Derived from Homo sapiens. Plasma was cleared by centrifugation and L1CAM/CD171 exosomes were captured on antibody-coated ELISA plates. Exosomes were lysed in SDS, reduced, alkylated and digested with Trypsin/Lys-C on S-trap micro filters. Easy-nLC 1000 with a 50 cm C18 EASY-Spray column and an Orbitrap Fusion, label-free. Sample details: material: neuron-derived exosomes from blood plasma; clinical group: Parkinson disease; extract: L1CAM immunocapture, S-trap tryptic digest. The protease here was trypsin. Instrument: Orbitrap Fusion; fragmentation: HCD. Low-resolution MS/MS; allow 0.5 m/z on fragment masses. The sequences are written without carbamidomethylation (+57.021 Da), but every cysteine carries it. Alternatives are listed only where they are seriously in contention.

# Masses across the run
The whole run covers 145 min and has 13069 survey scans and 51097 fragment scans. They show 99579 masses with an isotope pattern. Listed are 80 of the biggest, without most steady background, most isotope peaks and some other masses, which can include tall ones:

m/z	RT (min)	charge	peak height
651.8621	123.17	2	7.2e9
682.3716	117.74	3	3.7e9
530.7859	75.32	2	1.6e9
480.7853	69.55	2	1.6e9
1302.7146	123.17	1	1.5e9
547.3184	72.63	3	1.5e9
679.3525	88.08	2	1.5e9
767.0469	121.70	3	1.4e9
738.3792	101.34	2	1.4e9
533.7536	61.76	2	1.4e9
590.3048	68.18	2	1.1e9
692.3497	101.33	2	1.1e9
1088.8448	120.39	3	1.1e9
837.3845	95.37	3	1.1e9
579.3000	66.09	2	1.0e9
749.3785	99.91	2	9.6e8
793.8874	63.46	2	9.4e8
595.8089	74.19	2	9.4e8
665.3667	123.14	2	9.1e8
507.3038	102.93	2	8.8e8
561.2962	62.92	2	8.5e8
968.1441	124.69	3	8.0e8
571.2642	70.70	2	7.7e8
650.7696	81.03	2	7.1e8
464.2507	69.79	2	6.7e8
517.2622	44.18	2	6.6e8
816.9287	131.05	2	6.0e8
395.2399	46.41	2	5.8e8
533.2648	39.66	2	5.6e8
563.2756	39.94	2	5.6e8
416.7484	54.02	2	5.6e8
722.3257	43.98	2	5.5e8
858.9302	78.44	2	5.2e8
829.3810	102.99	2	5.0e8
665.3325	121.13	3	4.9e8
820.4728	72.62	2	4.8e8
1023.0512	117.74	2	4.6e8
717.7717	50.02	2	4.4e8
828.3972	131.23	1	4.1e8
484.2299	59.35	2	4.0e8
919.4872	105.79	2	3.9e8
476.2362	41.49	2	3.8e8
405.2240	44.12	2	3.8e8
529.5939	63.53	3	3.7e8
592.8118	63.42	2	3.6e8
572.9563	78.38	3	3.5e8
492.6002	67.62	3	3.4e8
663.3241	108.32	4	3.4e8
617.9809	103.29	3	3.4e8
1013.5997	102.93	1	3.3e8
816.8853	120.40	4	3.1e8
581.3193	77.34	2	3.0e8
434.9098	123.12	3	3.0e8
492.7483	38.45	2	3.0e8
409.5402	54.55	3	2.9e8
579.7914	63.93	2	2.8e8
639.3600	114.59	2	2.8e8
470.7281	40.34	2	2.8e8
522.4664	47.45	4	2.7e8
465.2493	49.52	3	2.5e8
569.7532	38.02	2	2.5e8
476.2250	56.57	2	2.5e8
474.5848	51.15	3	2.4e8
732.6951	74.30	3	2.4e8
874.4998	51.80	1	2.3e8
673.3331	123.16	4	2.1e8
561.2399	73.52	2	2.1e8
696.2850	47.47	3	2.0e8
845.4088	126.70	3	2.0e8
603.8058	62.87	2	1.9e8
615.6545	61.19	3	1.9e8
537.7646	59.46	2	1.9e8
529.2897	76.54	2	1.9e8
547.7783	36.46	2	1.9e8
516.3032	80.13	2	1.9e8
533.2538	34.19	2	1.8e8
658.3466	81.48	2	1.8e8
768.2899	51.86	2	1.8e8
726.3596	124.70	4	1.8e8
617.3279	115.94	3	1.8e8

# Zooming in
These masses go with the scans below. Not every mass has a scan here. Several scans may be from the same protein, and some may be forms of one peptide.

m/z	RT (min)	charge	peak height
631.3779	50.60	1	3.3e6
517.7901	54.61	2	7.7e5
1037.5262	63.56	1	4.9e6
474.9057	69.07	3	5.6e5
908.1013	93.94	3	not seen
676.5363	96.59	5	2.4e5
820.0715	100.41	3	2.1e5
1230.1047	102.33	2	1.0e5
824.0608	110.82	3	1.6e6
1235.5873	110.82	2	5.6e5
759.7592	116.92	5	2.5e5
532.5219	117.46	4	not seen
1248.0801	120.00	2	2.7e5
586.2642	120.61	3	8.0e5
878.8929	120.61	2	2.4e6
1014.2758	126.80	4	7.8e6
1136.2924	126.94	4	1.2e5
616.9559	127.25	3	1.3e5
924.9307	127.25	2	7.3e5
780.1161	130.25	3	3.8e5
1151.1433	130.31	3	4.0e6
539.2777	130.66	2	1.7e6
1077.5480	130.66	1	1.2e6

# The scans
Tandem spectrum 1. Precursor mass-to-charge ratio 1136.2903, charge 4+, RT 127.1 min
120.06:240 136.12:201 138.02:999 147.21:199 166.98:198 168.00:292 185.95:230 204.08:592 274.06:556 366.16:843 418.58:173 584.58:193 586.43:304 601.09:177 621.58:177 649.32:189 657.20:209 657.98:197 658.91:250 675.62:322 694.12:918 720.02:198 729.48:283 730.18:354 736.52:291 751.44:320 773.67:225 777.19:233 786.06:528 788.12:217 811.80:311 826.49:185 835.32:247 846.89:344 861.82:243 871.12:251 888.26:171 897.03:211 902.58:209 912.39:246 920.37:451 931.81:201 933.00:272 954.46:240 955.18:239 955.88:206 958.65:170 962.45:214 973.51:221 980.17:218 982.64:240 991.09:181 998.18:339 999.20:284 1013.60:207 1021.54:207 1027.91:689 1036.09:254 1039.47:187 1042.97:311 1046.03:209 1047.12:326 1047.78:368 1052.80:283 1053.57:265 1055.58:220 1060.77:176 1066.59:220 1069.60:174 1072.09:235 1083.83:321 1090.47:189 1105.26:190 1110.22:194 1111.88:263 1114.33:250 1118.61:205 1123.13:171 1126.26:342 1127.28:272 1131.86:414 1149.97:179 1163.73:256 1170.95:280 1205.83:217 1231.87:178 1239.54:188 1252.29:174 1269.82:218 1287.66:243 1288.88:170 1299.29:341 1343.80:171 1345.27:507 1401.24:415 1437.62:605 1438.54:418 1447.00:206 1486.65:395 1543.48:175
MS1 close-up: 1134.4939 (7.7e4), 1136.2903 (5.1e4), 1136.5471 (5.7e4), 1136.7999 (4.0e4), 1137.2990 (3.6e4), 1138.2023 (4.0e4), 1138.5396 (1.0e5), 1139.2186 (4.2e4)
Annotation: y1 +K = 147.21 | y19(2+) = 1149.97 | y21(2+) +YI = 1287.66 | y22(2+) +D = 1345.27 | y24(2+) +AI = 1437.62 | y25(2+) +V = 1486.65 | y26(2+) +L = 1543.48 | y32(3+) = 1239.54 | b6 = 730.18 | b19(2+) = 1066.59 | b20(2+) +I = 1123.13 | b9-H2O = 1039.47 | y8 or y24(3+) = 958.65 | precursor-H2O(4+) = 1131.86 | imm. Y = 136.12
Proposed sequence: QPNCDDPETEEAALVAIDYIN(deam)QNLPWGYKHTLNQIDEVK
Confidence: very weak
Could also be: QPNCDDPETEEAALVAIDYINQNLPWGYKHTLN(deam)QIDEVK, very weak; QPNCDDPETEEAALVAIDYINQ(deam)NLPWGYKHTLNQIDEVK, very weak; QPNCDDPETEEAALVAIDYINQNLPWGYKHTLNQ(deam)IDEVK, very weak
Source protein: Alpha-2-HS-glycoprotein (AHSG, P02765), if the peptide is right

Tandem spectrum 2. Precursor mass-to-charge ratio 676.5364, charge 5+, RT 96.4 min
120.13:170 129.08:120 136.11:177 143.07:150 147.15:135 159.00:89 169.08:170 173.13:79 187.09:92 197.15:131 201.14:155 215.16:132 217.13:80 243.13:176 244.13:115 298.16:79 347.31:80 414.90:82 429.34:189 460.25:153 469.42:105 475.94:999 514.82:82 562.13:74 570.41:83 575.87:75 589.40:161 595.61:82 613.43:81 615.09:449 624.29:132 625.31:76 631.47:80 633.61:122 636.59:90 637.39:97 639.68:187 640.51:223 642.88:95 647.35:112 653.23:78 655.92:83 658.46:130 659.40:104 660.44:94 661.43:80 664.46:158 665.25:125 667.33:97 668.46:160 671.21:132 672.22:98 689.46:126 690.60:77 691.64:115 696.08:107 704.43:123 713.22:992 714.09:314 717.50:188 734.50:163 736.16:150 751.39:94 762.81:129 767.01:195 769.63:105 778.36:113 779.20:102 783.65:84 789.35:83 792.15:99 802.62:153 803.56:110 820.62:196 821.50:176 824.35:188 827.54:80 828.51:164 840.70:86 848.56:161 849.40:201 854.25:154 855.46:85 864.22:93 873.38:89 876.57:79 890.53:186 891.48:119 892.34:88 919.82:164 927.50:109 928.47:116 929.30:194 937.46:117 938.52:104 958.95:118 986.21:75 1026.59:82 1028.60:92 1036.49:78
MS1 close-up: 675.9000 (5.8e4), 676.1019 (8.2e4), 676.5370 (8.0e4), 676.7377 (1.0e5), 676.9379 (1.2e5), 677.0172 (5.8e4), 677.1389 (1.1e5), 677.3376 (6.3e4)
Annotation: y1 +K = 147.15 | y4 +PGK = 429.34 | y7 +HDF = 828.51 | y8 +V = 927.50 | y9 +T = 1028.60 | y11(2+) +TV = 615.09 | y13(2+) +PV = 713.22 | y16(2+) +GDV = 848.56 | b2 +LE = 243.13 | b6 = 689.46 | b17(2+) = 928.47 | b19(2+) +VP = 1026.59 | a2 or y4(2+) = 215.16 | imm. F = 120.13
Proposed sequence: LESEETMVLEAHDAQGDVPVTVTVHDFPGKK
Confidence: very strong
Could also be: none found
Source protein: Complement C3 (C3, P01024)

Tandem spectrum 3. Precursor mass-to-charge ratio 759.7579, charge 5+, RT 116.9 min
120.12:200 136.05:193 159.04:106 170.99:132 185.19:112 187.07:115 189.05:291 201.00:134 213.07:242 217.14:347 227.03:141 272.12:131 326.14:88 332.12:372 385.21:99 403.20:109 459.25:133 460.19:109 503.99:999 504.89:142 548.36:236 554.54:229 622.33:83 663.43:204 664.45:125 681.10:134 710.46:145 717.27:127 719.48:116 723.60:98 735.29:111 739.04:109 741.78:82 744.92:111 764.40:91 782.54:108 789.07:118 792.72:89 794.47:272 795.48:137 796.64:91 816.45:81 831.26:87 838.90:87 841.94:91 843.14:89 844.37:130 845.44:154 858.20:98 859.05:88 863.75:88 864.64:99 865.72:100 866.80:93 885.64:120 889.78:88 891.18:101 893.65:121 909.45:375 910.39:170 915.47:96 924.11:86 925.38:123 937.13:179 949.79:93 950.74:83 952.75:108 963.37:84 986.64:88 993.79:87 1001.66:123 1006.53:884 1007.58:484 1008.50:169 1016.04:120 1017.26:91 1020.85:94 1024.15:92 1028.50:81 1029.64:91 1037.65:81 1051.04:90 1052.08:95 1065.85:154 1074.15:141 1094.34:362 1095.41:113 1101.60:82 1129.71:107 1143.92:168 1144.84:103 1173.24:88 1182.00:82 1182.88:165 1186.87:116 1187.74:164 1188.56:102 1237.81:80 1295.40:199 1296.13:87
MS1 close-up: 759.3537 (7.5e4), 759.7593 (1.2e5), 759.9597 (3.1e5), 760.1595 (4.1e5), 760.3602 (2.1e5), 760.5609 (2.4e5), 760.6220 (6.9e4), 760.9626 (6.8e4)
Annotation: y2 +PR = 272.12 | y4 +YL = 548.36 | y5 +D = 663.43 | y6 +M = 794.47 | y7 +D = 909.45 | y8 +P = 1006.53 | y8(2+) = 503.99 | b2 +SE = 217.14 | b3 +D = 332.12 | b4 +A = 403.20 | b8 = 717.27 | b19(2+) = 993.79 | b22(2+) +VFM = 1182.00 | b24(2+) +PE = 1295.40 | y3 or b4-H2O = 385.21 | imm. F = 120.12 | imm. Y = 136.05 | y6 M+1 = 795.48 | y7 M+1 = 910.39 | y8 M+1 = 1007.58
Proposed sequence: SEDAGGAEGETPHMLLRPHVFMPEVTPDMDYLPR
Confidence: very strong
Could also be: none found
Source protein: Proteoglycan 4 (PRG4, Q92954)

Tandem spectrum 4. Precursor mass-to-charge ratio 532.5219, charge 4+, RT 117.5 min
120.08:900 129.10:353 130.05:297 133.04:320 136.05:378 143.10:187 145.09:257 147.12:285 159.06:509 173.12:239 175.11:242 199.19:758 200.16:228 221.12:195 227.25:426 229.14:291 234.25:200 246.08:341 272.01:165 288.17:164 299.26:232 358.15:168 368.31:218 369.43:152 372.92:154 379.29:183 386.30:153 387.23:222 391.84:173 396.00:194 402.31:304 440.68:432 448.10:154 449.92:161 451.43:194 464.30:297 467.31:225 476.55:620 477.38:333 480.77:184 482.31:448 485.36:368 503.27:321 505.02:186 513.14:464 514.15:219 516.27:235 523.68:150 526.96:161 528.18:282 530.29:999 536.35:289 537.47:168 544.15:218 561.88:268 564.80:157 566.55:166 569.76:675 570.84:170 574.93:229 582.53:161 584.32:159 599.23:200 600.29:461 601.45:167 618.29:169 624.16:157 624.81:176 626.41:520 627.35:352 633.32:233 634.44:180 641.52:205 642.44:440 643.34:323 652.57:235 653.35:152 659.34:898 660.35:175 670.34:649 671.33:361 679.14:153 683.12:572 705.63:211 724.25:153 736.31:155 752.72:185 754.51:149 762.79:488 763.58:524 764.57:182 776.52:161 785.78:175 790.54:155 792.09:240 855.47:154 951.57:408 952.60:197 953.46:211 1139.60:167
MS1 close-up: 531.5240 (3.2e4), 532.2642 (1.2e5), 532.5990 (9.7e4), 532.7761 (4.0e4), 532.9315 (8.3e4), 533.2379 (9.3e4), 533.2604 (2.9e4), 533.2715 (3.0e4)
Annotation: y1 +K = 147.12 | y5 = 600.29 | y6 +Y = 763.58 | y9(2+) +NNF = 569.76 | y10(2+) +L = 626.41 | y11(2+) +L = 683.12 | y12(2+) +C = 762.79 | b2 +SG = 145.09 | b3 +T = 246.08 | y1-H2O = 129.10 | b4-H2O = 299.26 | b5-H2O = 386.30 | b7-H2O = 584.32 | y4 or b6 = 503.27 | imm. F = 120.08 | imm. Y = 136.05 | y5 M+1 = 601.45 | y6 M+1 = 764.57
Proposed sequence: SGTASVVCLLNNFYPREAK isolated at M+1
Confidence: moderate
Could also be: none found
Source protein: Immunoglobulin kappa light chain (P0DOX7) (or a close relative), if the peptide is right

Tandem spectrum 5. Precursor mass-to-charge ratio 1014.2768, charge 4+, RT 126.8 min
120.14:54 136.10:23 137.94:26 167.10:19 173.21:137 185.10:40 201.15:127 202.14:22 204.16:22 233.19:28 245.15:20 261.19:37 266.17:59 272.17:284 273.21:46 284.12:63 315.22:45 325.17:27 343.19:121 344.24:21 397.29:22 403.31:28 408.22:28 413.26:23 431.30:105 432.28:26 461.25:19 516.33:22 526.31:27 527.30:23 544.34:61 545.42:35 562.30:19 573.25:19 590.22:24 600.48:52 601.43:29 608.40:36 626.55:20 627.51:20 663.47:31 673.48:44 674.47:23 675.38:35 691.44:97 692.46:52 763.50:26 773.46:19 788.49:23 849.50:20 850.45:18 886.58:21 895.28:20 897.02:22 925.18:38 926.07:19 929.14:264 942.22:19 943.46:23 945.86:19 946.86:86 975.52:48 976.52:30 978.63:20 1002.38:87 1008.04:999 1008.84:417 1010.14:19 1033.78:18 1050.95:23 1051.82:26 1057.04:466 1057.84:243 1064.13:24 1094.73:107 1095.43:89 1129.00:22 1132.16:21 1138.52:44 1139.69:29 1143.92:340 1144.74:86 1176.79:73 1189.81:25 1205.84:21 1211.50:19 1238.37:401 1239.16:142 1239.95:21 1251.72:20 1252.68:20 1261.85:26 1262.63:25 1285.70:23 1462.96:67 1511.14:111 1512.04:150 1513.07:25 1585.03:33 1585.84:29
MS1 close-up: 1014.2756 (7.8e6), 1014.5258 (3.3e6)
Annotation: y5 = 600.48 | y6 +Y = 763.50 | y9 +NNF = 1138.52 | y10 +L = 1251.72 | y27(2+) = 1511.14 | b2 +TV = 201.15 | b3 +A = 272.17 | b4 +A = 343.19 | b8 = 773.46 | b9 +I = 886.58 | b19(2+) = 1008.04 | b4-H2O = 325.17 | b7-H2O = 608.40 | a2 = 173.21 | imm. F = 120.14 | imm. Y = 136.10 | y9 M+1 = 1139.69
Proposed sequence: TVAAPSVFIFPPSDEQLKSGTASVVCLLNNFYPREAK isolated at M+1
Confidence: moderate
Could also be: none found
Source protein: Immunoglobulin kappa light chain (P0DOX7) (or a close relative), if the peptide is right

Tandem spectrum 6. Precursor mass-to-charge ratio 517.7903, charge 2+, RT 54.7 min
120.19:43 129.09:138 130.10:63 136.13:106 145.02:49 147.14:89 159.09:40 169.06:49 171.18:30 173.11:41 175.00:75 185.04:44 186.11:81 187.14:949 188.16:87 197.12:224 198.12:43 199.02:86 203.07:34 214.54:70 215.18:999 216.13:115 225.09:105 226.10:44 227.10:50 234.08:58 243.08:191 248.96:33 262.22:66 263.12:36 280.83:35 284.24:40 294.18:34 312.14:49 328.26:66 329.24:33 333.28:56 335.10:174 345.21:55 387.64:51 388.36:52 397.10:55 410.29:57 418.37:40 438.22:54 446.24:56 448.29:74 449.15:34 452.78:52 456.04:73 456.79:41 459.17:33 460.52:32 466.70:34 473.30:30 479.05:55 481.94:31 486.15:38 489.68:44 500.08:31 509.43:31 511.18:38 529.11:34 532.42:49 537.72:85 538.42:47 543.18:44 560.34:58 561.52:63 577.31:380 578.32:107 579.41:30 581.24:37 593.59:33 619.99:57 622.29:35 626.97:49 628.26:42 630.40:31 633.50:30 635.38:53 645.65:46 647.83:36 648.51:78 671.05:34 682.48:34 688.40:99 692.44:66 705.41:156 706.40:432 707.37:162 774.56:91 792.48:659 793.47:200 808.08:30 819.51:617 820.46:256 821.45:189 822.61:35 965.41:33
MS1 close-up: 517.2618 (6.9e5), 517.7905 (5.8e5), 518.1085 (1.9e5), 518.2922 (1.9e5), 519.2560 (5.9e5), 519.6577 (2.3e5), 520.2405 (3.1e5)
Annotation: y1 +K = 147.14 | y2 +S = 234.08 | y3 +T = 335.10 | y4 +I = 448.29 | y7 +GSI = 705.41 | y8 +S = 792.48 | b2 +EI = 243.08 | y1-H2O = 129.09 | y6-H2O = 630.40 | y7-NH3 = 688.40 | b2-H2O = 225.09 | b3-H2O = 312.14 | a2 = 215.18 | y8 M+1 = 793.47
Proposed sequence: EISGSIITSK
Confidence: very strong
Could also be: none found
Source protein: Desmocollin-3 (DSC3, Q14574), a common contaminant

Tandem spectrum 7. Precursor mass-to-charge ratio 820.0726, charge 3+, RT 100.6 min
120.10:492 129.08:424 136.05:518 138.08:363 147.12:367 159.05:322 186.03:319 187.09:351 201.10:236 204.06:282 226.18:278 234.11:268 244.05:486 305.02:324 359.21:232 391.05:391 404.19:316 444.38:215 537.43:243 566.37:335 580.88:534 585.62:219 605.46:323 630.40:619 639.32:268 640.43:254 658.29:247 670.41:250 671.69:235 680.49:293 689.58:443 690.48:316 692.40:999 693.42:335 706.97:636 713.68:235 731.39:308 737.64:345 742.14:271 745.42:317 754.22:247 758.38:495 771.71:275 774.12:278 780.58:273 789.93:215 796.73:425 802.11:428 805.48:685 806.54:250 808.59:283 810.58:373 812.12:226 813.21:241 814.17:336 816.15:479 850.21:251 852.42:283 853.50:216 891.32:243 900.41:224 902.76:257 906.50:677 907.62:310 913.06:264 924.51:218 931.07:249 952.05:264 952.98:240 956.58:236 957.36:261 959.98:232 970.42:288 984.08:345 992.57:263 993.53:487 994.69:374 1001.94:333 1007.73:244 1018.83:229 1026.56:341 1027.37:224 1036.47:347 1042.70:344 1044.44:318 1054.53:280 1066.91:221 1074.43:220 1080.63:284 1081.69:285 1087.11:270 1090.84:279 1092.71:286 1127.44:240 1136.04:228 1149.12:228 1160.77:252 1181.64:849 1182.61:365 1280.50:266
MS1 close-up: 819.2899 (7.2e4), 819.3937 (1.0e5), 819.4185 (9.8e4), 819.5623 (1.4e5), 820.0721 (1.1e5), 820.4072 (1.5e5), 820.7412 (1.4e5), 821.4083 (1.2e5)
Annotation: y1 +K = 147.12 | y2 +S = 234.11 | y4 +VA = 404.19 | y6 +SN = 605.46 | y7 +S = 692.40 | y8 +I = 805.48 | y9 +T = 906.50 | y10 +S = 993.53 | y11 +S = 1080.63 | y12 +T = 1181.64 | b4 = 391.05 | b10 = 992.57 | b13(2+) +VSV = 639.32 | y1-H2O = 129.08 | b2-H2O = 201.10 | b12-H2O(2+) = 580.88 | b13-H2O(2+) = 630.40 | b9 or y18(2+) = 891.32 | precursor-H2O(3+) = 814.17 | y7 M+1 = 693.42 | y8 M+1 = 806.54 | y9 M+1 = 907.62 | y10 M+1 = 994.69 | y12 M+1 = 1182.61
Proposed sequence: MSGDLSSNVTVSVTSSTISSNVASK
Confidence: very strong
Could also be: none found
Source protein: Keratin, type II cytoskeletal 2 epidermal (KRT2, P35908) (or a close relative), a common contaminant

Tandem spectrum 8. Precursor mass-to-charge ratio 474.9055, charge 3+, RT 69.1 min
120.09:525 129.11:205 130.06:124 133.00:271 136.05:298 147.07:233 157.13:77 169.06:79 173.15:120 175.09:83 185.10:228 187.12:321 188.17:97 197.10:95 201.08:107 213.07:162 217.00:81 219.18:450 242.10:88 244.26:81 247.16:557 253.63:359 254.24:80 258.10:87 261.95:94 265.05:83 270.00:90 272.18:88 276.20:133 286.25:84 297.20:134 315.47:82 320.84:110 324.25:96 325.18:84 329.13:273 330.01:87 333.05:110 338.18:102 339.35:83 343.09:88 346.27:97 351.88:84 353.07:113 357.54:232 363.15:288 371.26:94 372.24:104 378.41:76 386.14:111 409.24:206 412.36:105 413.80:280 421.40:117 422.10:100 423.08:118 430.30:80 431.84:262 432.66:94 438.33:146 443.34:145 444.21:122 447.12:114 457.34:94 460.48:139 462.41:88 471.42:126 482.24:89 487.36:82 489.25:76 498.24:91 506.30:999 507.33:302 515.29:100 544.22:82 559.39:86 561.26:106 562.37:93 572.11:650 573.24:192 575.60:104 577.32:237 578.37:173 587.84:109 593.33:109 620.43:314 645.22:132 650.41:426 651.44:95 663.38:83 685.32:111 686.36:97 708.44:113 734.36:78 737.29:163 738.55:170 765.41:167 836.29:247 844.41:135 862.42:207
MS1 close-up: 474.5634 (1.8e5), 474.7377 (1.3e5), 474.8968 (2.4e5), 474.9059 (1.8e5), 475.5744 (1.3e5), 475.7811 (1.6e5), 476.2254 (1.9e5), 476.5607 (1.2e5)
Annotation: y1 +R = 175.09 | y2 +Y = 338.18 | y3 +A = 409.24 | y4 +P = 506.30 | y4(2+) = 253.63 | y5 +S = 593.33 | y6 +G = 650.41 | y7 +D = 765.41 | y8 +P = 862.42 | y8(2+) = 431.84 | b2 +VF = 247.16 | b3 +V = 346.27 | b5 +TN = 561.26 | y1-H2O = 157.13 | b7-H2O(2+) = 378.41 | a2 = 219.18 | imm. F = 120.09 | imm. Y = 136.05 | y4 M+1 = 507.33 | y6 M+1 = 651.44
Proposed sequence: VFVTNPDGSPAYR
Confidence: very strong
Could also be: none found
Source protein: Complement C3 (C3, P01024)

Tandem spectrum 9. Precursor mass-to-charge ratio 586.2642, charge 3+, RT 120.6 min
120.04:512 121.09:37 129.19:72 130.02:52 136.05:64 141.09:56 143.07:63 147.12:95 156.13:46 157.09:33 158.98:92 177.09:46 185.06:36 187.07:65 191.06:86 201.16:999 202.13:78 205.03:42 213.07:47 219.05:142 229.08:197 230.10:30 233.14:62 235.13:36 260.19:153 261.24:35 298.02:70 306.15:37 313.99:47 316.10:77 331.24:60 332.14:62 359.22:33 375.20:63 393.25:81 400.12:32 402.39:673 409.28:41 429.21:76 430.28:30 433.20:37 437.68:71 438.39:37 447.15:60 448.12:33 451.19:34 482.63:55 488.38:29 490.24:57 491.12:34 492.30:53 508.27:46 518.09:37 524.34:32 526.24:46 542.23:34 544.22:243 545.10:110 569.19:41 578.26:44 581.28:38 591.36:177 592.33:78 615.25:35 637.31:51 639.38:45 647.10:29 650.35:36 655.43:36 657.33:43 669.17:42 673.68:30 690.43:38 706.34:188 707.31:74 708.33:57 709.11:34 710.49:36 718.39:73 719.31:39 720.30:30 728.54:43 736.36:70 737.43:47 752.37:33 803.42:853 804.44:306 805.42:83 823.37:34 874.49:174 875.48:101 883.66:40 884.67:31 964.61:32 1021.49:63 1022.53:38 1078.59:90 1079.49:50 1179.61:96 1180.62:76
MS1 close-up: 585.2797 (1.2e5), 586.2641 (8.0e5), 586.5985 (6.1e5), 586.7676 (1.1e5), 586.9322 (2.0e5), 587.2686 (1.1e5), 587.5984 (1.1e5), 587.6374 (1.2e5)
Annotation: y1 +K = 147.12 | y2 +L = 260.19 | y3 +D = 375.20 | y4 +D = 490.24 | y5 +T = 591.36 | y6 +D = 706.34 | y7 +P = 803.42 | y7(2+) = 402.39 | y8 +A = 874.49 | y9 +F = 1021.49 | y10 +G = 1078.59 | y11 +T = 1179.61 | b2 +DI = 229.08 | b3 +S = 316.10 | b4 +M = 447.15 | b5 +M = 578.26 | b7 +TG = 736.36 | a2 = 201.16 | imm. F = 120.04 | y5 M+1 = 592.33 | y6 M+1 = 707.31 | y7 M+1 = 804.44 | y8 M+1 = 875.48 | y9 M+1 = 1022.53 | y10 M+1 = 1079.49 | y11 M+1 = 1180.62
Proposed sequence: DISMMTGFAPDTDDLK
Confidence: very strong
Could also be: none found
Source protein: Complement C3 (C3, P01024)

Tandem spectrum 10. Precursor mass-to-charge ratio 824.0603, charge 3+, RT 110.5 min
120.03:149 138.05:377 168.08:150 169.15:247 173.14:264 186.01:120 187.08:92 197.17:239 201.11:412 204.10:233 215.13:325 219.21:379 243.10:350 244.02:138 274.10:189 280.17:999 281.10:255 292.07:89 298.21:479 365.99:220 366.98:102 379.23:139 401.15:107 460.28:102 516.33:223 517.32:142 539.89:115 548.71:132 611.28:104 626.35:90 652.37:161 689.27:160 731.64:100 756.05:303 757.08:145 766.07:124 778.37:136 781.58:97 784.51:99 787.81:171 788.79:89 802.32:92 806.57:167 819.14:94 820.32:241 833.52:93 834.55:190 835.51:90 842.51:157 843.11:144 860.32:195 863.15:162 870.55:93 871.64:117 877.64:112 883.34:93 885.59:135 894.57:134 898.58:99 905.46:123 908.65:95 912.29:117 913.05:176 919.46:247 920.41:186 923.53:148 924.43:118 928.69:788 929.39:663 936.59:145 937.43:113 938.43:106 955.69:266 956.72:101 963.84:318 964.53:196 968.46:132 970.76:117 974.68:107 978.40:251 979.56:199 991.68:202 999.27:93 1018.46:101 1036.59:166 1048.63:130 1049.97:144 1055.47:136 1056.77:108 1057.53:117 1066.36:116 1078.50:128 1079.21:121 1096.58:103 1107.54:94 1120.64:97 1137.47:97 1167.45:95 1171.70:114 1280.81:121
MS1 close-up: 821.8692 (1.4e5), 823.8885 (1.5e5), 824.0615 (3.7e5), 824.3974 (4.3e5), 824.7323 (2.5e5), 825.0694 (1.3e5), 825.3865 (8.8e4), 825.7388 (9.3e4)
Against scan 2, the neutral mass is about 908.49 Da lighter. The peaks in common include that scan's b2, b6 and b17(2+). Moved by the same mass: that scan's y9 to 120.03 (y1 here).
Annotation: y1 +T = 120.03 | y2 +V = 219.21 | y5 +PVT = 516.33 | b2 +LE = 243.10 | b6 = 689.27 | b7 +M = 820.32 | b8 +V = 919.46 | b14(2+) = 778.37 | b15(2+) +Q = 842.51 | b17(2+) +GD = 928.69 | y2-H2O = 201.11 | b7-H2O = 802.32 | a2 = 215.13 | b8 M+1 = 920.41
Proposed sequence: LESEETMVLEAHDAQGDVPVTVT
Confidence: very strong
Could also be: none found
Source protein: Complement C3 (C3, P01024)

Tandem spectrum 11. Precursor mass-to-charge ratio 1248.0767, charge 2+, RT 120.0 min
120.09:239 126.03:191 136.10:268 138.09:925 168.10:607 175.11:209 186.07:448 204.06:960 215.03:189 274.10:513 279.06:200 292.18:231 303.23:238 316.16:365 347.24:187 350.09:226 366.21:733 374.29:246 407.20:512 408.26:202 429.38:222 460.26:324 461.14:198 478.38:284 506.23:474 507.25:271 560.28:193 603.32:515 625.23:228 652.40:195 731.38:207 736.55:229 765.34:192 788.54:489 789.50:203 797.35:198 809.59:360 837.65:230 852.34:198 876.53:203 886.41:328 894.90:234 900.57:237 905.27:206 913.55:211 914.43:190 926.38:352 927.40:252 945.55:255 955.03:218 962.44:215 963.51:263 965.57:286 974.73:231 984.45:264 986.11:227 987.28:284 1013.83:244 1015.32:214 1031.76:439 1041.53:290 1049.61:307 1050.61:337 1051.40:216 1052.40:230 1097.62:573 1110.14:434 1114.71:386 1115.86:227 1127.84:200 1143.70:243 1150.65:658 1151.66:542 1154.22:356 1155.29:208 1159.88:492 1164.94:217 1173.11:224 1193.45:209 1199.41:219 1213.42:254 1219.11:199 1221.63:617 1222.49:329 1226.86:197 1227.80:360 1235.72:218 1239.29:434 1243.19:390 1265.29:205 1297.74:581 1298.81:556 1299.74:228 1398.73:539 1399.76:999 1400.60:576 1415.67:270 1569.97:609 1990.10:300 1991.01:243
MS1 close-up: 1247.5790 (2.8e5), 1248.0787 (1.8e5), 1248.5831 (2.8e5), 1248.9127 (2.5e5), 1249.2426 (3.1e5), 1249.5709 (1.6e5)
Annotation: y1 +R = 175.11 | y2 +Q = 303.23 | y3 +A = 374.29 | y5 +QT = 603.32 | y6 +Q = 731.38 | y7 +G = 788.54 | y9 +SS = 962.44 | y10 +S = 1049.61 | y11 +T = 1150.65 | y12 +F = 1297.74 | y13 +T = 1398.73 | b2 +DY = 279.06 | b3 +A = 350.09 | b4 +G = 407.20 | b5 +V = 506.23 | b9 = 926.38 | y9-NH3 = 945.55 | b10-H2O = 965.57 | a5 = 478.38 | a6 = 625.23 | imm. F = 120.09 | imm. Y = 136.10 | y7 M+1 = 789.50 | b9 M+1 = 927.40 | y11 M+1 = 1151.66 | y12 M+1 = 1298.81
Proposed sequence: DYAGVFSDAGLTFTSSSGQQTAQR isolated at M+1
Confidence: moderate
Could also be: DYAGVFSDAGLTFTSSSGQ(deam)QTAQR, very weak
Source protein: Complement C3 (C3, P01024)

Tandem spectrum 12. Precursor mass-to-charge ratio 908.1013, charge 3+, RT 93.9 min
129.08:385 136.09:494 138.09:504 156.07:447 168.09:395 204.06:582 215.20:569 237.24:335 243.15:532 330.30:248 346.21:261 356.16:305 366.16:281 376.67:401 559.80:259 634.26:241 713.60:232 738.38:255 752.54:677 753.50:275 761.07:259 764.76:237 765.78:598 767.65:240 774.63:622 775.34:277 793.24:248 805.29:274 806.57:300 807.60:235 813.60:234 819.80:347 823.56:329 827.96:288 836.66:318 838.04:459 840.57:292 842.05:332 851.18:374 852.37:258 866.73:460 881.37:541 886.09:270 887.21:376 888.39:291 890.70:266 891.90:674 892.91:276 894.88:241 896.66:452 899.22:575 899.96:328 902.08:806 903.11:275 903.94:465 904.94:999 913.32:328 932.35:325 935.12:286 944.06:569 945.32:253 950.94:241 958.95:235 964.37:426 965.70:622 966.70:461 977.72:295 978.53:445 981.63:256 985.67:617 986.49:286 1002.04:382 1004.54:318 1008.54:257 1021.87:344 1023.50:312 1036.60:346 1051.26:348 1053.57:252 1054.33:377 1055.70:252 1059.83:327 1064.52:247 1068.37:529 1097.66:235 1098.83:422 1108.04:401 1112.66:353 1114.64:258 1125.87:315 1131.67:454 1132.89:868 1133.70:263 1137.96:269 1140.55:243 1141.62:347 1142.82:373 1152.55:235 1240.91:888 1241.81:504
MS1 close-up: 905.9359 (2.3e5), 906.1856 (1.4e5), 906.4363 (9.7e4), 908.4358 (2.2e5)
Annotation: y1 +H = 156.07 | y3 +TV = 356.16 | y7 = 752.54 | y10 +GDV = 1023.50 | y16(2+) = 838.04 | y17(2+) +L = 894.88 | y18(2+) +V = 944.06 | y20(2+) +TM(ox) = 1068.37 | y21(2+) +E = 1132.89 | y23(2+) +SE = 1240.91 | b2 +LE = 243.15 | b3 +S = 330.30 | y2-H2O = 237.24 | a2 = 215.20 | y7 M+1 = 753.50
Proposed sequence: LESEETM(ox)VLEAHDAQGDVPVTVTVH
Confidence: very strong
Could also be: none found
Source protein: Complement C3 (C3, P01024)

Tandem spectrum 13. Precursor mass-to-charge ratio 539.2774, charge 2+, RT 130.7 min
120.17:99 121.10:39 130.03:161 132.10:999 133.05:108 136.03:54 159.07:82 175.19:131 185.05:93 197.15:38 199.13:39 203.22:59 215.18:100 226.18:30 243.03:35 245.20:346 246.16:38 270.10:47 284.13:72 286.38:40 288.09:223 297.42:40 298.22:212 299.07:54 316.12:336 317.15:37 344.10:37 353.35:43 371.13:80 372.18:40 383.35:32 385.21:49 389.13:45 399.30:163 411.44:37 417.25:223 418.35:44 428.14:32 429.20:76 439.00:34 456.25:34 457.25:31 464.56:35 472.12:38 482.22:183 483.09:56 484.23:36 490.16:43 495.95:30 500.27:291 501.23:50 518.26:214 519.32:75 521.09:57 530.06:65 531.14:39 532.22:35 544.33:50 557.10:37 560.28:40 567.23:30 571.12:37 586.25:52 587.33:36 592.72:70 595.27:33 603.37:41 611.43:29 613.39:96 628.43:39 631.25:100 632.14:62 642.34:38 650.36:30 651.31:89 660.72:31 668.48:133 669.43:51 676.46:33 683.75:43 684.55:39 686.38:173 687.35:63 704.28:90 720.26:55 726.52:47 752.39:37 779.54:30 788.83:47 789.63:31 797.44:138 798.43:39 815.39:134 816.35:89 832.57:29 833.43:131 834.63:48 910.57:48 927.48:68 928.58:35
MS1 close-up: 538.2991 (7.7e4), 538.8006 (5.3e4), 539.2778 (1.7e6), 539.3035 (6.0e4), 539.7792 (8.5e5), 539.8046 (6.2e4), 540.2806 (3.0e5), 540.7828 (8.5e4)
Annotation: y1 +L = 132.10 | y2 +I = 245.20 | y4 +WE = 560.28 | b3 +DSI = 316.12 | b4 +T = 417.25 | b5 +T = 518.26 | b6 +W = 704.28 | b7 +E = 833.43 | b2-H2O = 185.05 | b3-H2O = 298.22 | b5-H2O = 500.27 | b6-H2O = 686.38 | b7-H2O = 815.39 | a2 = 175.19 | a3 = 288.09 | imm. W = 159.07 | b4 M+1 = 418.35 | b5-H2O M+1 = 501.23 | b5 M+1 = 519.32 | b6-H2O M+1 = 687.35 | b7-H2O M+1 = 816.35 | b7 M+1 = 834.63
Proposed sequence: DSITTWEIL
Confidence: very strong
Could also be: none found
Source protein: Complement C3 (C3, P01024)

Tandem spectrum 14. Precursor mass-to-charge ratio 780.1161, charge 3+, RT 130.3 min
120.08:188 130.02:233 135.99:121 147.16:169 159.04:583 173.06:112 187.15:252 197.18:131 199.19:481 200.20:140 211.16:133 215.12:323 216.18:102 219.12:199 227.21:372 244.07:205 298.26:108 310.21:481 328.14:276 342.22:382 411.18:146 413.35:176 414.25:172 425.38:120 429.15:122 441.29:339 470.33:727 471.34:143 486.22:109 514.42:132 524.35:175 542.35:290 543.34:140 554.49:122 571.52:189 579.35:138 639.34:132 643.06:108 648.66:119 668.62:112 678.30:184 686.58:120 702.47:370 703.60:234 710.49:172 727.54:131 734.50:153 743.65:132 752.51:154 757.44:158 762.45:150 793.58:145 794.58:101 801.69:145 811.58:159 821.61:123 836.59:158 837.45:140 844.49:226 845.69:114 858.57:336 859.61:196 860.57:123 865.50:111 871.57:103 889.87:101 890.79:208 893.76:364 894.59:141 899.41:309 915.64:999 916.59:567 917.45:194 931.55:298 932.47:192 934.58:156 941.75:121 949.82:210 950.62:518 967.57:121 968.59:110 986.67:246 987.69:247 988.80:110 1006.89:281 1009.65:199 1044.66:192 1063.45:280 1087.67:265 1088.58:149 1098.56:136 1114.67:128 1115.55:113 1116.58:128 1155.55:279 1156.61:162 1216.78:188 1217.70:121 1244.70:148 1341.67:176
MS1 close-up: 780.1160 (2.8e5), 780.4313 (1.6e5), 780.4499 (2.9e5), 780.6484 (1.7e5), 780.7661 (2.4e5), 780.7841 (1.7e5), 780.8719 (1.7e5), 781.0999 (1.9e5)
Annotation: y1 +K = 147.16 | y3(2+) +LI = 187.15 | y4 +P = 470.33 | y5 +T = 571.52 | y6 +M = 702.47 | y8 +GV = 858.57 | y9 +G = 915.64 | y10 +A = 986.67 | y11 +T = 1087.67 | y12 +E = 1216.78 | y18(2+) = 899.41 | y19(2+) +T = 949.82 | b2 +LL = 227.21 | b3 +D = 342.22 | b4 +V = 441.29 | b5 +T = 542.35 | b6 +P = 639.34 | b7 +L = 752.51 | b10 +SLG = 1009.65 | b5-H2O = 524.35 | b7-H2O = 734.50 | b9-H2O = 934.58 | a2 = 199.19 | a4 = 413.35 | a8 = 811.58 | y4 M+1 = 471.34 | b5 M+1 = 543.34 | y8 M+1 = 859.61 | y9 M+1 = 916.59 | y11 M+1 = 1088.58 | y12 M+1 = 1217.70
Proposed sequence: LLDVTPLSLGIETAGGVMTPLIK
Confidence: very strong
Could also be: none found
Source protein: Heat shock-related 70 kDa protein 2 (HSPA2, P54652)

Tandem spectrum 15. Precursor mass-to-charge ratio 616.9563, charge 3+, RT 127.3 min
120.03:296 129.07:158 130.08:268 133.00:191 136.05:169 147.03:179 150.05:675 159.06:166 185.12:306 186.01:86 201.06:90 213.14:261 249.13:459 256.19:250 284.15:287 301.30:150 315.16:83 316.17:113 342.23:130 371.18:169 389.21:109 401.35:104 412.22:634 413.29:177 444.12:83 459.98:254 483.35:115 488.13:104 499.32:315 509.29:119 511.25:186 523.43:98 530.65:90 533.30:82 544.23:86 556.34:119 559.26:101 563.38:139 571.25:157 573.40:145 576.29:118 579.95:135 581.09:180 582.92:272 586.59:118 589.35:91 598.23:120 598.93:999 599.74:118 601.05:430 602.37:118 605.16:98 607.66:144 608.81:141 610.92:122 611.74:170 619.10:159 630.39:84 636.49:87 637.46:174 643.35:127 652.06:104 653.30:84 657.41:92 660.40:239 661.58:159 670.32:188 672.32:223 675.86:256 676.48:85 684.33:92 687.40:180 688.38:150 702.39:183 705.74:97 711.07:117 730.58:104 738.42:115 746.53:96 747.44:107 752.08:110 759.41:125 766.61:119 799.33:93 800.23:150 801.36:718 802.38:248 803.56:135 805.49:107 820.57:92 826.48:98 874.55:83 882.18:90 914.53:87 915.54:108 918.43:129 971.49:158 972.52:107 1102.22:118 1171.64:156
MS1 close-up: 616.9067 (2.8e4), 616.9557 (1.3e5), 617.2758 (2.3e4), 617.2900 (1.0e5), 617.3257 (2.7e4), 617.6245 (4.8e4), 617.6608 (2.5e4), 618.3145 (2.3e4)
Annotation: y1 +M = 150.05 | y2 +V = 249.13 | y4 +WQ = 563.38 | y5 +P = 660.40 | y6 +S = 747.44 | b2 +IV = 213.14 | b3 +E = 342.23 | b7 = 672.32 | b8 +E = 801.36 | b8(2+) = 401.35 | b9 +I = 914.53 | b10 +G = 971.49 | a2 = 185.12 | imm. W = 159.06 | b8 M+1 = 802.38 | b10 M+1 = 972.52
Proposed sequence: IVEGSDAEIGMSPWQVM
Confidence: very strong
Could also be: none found
Source protein: Prothrombin (F2, P00734)

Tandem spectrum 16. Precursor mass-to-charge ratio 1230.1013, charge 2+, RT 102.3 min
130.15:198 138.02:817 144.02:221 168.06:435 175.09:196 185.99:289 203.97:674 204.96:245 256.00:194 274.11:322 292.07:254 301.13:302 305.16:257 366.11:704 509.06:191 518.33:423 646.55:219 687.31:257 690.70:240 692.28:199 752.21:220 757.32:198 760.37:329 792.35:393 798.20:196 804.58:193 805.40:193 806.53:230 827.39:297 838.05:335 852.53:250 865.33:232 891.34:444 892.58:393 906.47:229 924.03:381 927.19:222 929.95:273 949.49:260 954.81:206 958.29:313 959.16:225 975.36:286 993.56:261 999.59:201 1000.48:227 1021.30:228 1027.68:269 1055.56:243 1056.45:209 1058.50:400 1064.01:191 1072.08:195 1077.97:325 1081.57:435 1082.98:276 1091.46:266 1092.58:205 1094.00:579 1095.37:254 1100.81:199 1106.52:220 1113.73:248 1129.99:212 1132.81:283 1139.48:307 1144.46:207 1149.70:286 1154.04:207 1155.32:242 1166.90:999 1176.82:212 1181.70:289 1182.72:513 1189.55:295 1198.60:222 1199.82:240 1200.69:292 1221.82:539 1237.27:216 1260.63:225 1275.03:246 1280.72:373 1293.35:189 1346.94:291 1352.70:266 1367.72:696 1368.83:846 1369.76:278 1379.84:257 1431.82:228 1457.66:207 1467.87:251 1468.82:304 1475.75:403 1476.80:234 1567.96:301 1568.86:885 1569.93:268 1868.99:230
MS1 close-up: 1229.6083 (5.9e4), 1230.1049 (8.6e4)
Annotation: y3 +ASK = 305.16 | y5 +NV = 518.33 | y7 +SS = 692.28 | y8 +I = 805.40 | y9 +T = 906.47 | y10 +S = 993.56 | y12 +TS = 1181.70 | y13 +V = 1280.72 | y14 +S = 1367.72 | y16 +TV = 1567.96 | b8 = 792.35 | b9 +V = 891.34 | b11 +TV = 1091.46 | y1-NH3 = 130.15 | b10-NH3 = 975.36 | b13-NH3 = 1260.63 | b11 M+1 = 1092.58
Proposed sequence: MSGDLSSNVTVSVTSSTISSNVASK isolated at M+1
Confidence: weak
Could also be: none found
Source protein: Keratin, type II cytoskeletal 2 epidermal (KRT2, P35908) (or a close relative), a common contaminant, if the peptide is right

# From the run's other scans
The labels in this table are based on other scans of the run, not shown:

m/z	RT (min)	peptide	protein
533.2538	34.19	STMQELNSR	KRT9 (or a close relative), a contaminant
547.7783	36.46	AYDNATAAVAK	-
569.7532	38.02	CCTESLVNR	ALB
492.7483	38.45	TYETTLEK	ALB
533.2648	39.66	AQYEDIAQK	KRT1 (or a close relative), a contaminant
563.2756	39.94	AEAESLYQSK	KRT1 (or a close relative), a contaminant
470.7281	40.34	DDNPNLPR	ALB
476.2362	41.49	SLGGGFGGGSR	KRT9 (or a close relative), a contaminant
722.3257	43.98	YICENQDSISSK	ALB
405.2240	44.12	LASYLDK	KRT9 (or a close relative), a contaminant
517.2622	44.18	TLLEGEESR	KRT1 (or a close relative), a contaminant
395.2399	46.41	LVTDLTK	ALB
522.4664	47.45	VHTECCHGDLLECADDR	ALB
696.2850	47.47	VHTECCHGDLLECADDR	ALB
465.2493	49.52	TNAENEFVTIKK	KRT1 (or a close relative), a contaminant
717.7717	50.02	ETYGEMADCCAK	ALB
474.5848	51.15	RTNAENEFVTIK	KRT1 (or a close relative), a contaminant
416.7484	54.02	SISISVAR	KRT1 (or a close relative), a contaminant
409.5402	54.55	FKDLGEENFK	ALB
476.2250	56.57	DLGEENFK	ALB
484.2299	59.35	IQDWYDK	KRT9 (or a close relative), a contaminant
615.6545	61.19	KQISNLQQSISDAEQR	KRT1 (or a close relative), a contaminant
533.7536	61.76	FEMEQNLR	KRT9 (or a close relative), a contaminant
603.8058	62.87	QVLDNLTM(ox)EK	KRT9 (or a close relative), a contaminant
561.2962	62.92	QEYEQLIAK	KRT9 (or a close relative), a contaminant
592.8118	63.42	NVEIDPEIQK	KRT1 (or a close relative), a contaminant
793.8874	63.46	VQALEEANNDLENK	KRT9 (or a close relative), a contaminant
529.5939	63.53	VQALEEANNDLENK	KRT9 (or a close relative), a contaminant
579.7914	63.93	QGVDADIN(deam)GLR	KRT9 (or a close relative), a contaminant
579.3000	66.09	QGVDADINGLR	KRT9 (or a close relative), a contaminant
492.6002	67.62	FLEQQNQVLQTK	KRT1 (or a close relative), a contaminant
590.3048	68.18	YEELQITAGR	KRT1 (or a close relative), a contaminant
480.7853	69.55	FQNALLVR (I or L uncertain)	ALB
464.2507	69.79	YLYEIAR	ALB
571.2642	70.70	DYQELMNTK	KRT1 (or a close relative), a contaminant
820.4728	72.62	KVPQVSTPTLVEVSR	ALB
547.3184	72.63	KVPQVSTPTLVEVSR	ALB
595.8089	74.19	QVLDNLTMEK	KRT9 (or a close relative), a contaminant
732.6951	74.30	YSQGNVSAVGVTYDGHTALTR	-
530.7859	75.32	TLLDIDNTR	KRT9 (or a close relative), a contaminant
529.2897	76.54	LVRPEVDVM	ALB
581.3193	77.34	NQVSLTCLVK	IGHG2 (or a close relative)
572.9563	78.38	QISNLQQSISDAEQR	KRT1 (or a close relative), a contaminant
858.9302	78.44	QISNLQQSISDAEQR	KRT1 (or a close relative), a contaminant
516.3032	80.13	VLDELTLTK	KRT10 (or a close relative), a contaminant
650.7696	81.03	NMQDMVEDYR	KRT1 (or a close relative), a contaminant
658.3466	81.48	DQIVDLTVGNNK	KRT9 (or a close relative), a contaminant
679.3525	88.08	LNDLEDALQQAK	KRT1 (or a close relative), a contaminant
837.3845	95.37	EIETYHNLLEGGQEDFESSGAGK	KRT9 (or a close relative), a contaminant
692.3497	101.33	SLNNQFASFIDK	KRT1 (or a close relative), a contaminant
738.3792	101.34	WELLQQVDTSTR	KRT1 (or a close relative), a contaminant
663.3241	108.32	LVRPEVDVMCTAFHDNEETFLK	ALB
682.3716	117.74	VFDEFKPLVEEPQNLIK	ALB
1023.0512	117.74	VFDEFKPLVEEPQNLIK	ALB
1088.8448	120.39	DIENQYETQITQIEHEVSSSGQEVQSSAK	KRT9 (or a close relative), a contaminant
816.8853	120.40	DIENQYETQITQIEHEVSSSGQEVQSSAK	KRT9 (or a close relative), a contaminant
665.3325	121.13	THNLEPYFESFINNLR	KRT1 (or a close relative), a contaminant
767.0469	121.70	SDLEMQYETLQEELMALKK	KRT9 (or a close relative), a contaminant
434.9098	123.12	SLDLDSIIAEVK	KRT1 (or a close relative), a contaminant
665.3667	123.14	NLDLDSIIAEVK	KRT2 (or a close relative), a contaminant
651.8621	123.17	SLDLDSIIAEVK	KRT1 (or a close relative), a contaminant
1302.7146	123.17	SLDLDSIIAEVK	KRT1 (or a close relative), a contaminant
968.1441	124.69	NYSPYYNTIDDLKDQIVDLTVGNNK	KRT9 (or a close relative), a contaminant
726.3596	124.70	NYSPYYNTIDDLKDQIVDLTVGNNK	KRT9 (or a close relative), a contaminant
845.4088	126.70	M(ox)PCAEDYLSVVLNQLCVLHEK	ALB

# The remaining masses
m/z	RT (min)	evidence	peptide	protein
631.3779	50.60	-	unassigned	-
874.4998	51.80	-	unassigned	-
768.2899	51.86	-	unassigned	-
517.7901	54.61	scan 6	EISGSIITSK	DSC3, a contaminant
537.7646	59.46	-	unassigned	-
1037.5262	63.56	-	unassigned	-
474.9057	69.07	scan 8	VFVTNPDGSPAYR	C3
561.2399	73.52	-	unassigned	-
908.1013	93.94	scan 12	LESEETM(ox)VLEAHDAQGDVPVTVTVH	C3
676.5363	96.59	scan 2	LESEETMVLEAHDAQGDVPVTVTVHDFPGKK	C3
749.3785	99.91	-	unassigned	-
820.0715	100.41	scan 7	MSGDLSSNVTVSVTSSTISSNVASK	KRT2 (or a close relative), a contaminant
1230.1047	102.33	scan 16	MSGDLSSNVTVSVTSSTISSNVASK isolated at M+1 (only a guess)	KRT2 (or a close relative), a contaminant, if the peptide is right
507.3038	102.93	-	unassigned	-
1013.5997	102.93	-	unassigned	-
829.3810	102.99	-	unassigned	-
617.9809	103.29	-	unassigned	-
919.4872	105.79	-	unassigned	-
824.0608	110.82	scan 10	LESEETMVLEAHDAQGDVPVTVT	C3
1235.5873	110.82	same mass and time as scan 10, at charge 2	LESEETMVLEAHDAQGDVPVTVT	C3
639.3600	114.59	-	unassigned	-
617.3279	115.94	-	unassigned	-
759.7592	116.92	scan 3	SEDAGGAEGETPHMLLRPHVFMPEVTPDMDYLPR	PRG4
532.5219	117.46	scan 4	SGTASVVCLLNNFYPREAK isolated at M+1 (uncertain)	Immunoglobulin kappa light chain (P0DOX7) (or a close relative), if the peptide is right
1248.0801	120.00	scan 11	DYAGVFSDAGLTFTSSSGQQTAQR isolated at M+1 (uncertain)	C3
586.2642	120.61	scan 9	DISMMTGFAPDTDDLK	C3
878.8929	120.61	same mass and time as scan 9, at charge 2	DISMMTGFAPDTDDLK	C3
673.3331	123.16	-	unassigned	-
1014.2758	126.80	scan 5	TVAAPSVFIFPPSDEQLKSGTASVVCLLNNFYPREAK isolated at M+1 (uncertain)	Immunoglobulin kappa light chain (P0DOX7) (or a close relative), if the peptide is right
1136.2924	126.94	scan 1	QPNCDDPETEEAALVAIDYIN(deam)QNLPWGYKHTLNQIDEVK (only a guess)	AHSG, if the peptide is right
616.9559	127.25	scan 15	IVEGSDAEIGMSPWQVM	F2
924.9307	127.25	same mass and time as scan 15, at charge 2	IVEGSDAEIGMSPWQVM	F2
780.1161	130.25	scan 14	LLDVTPLSLGIETAGGVMTPLIK	HSPA2
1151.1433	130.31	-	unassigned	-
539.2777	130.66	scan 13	DSITTWEIL	C3
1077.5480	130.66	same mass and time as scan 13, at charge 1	DSITTWEIL	C3
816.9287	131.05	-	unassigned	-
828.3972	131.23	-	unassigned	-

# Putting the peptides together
- Scans 2, 8, 9, 10, 11, 12 and 13: 7 peptides of Complement C3 (C3, P01024). These scans cover residues 36-66, 374-386, 634-657, 797-805 and 1404-1419 of its 1663 residues.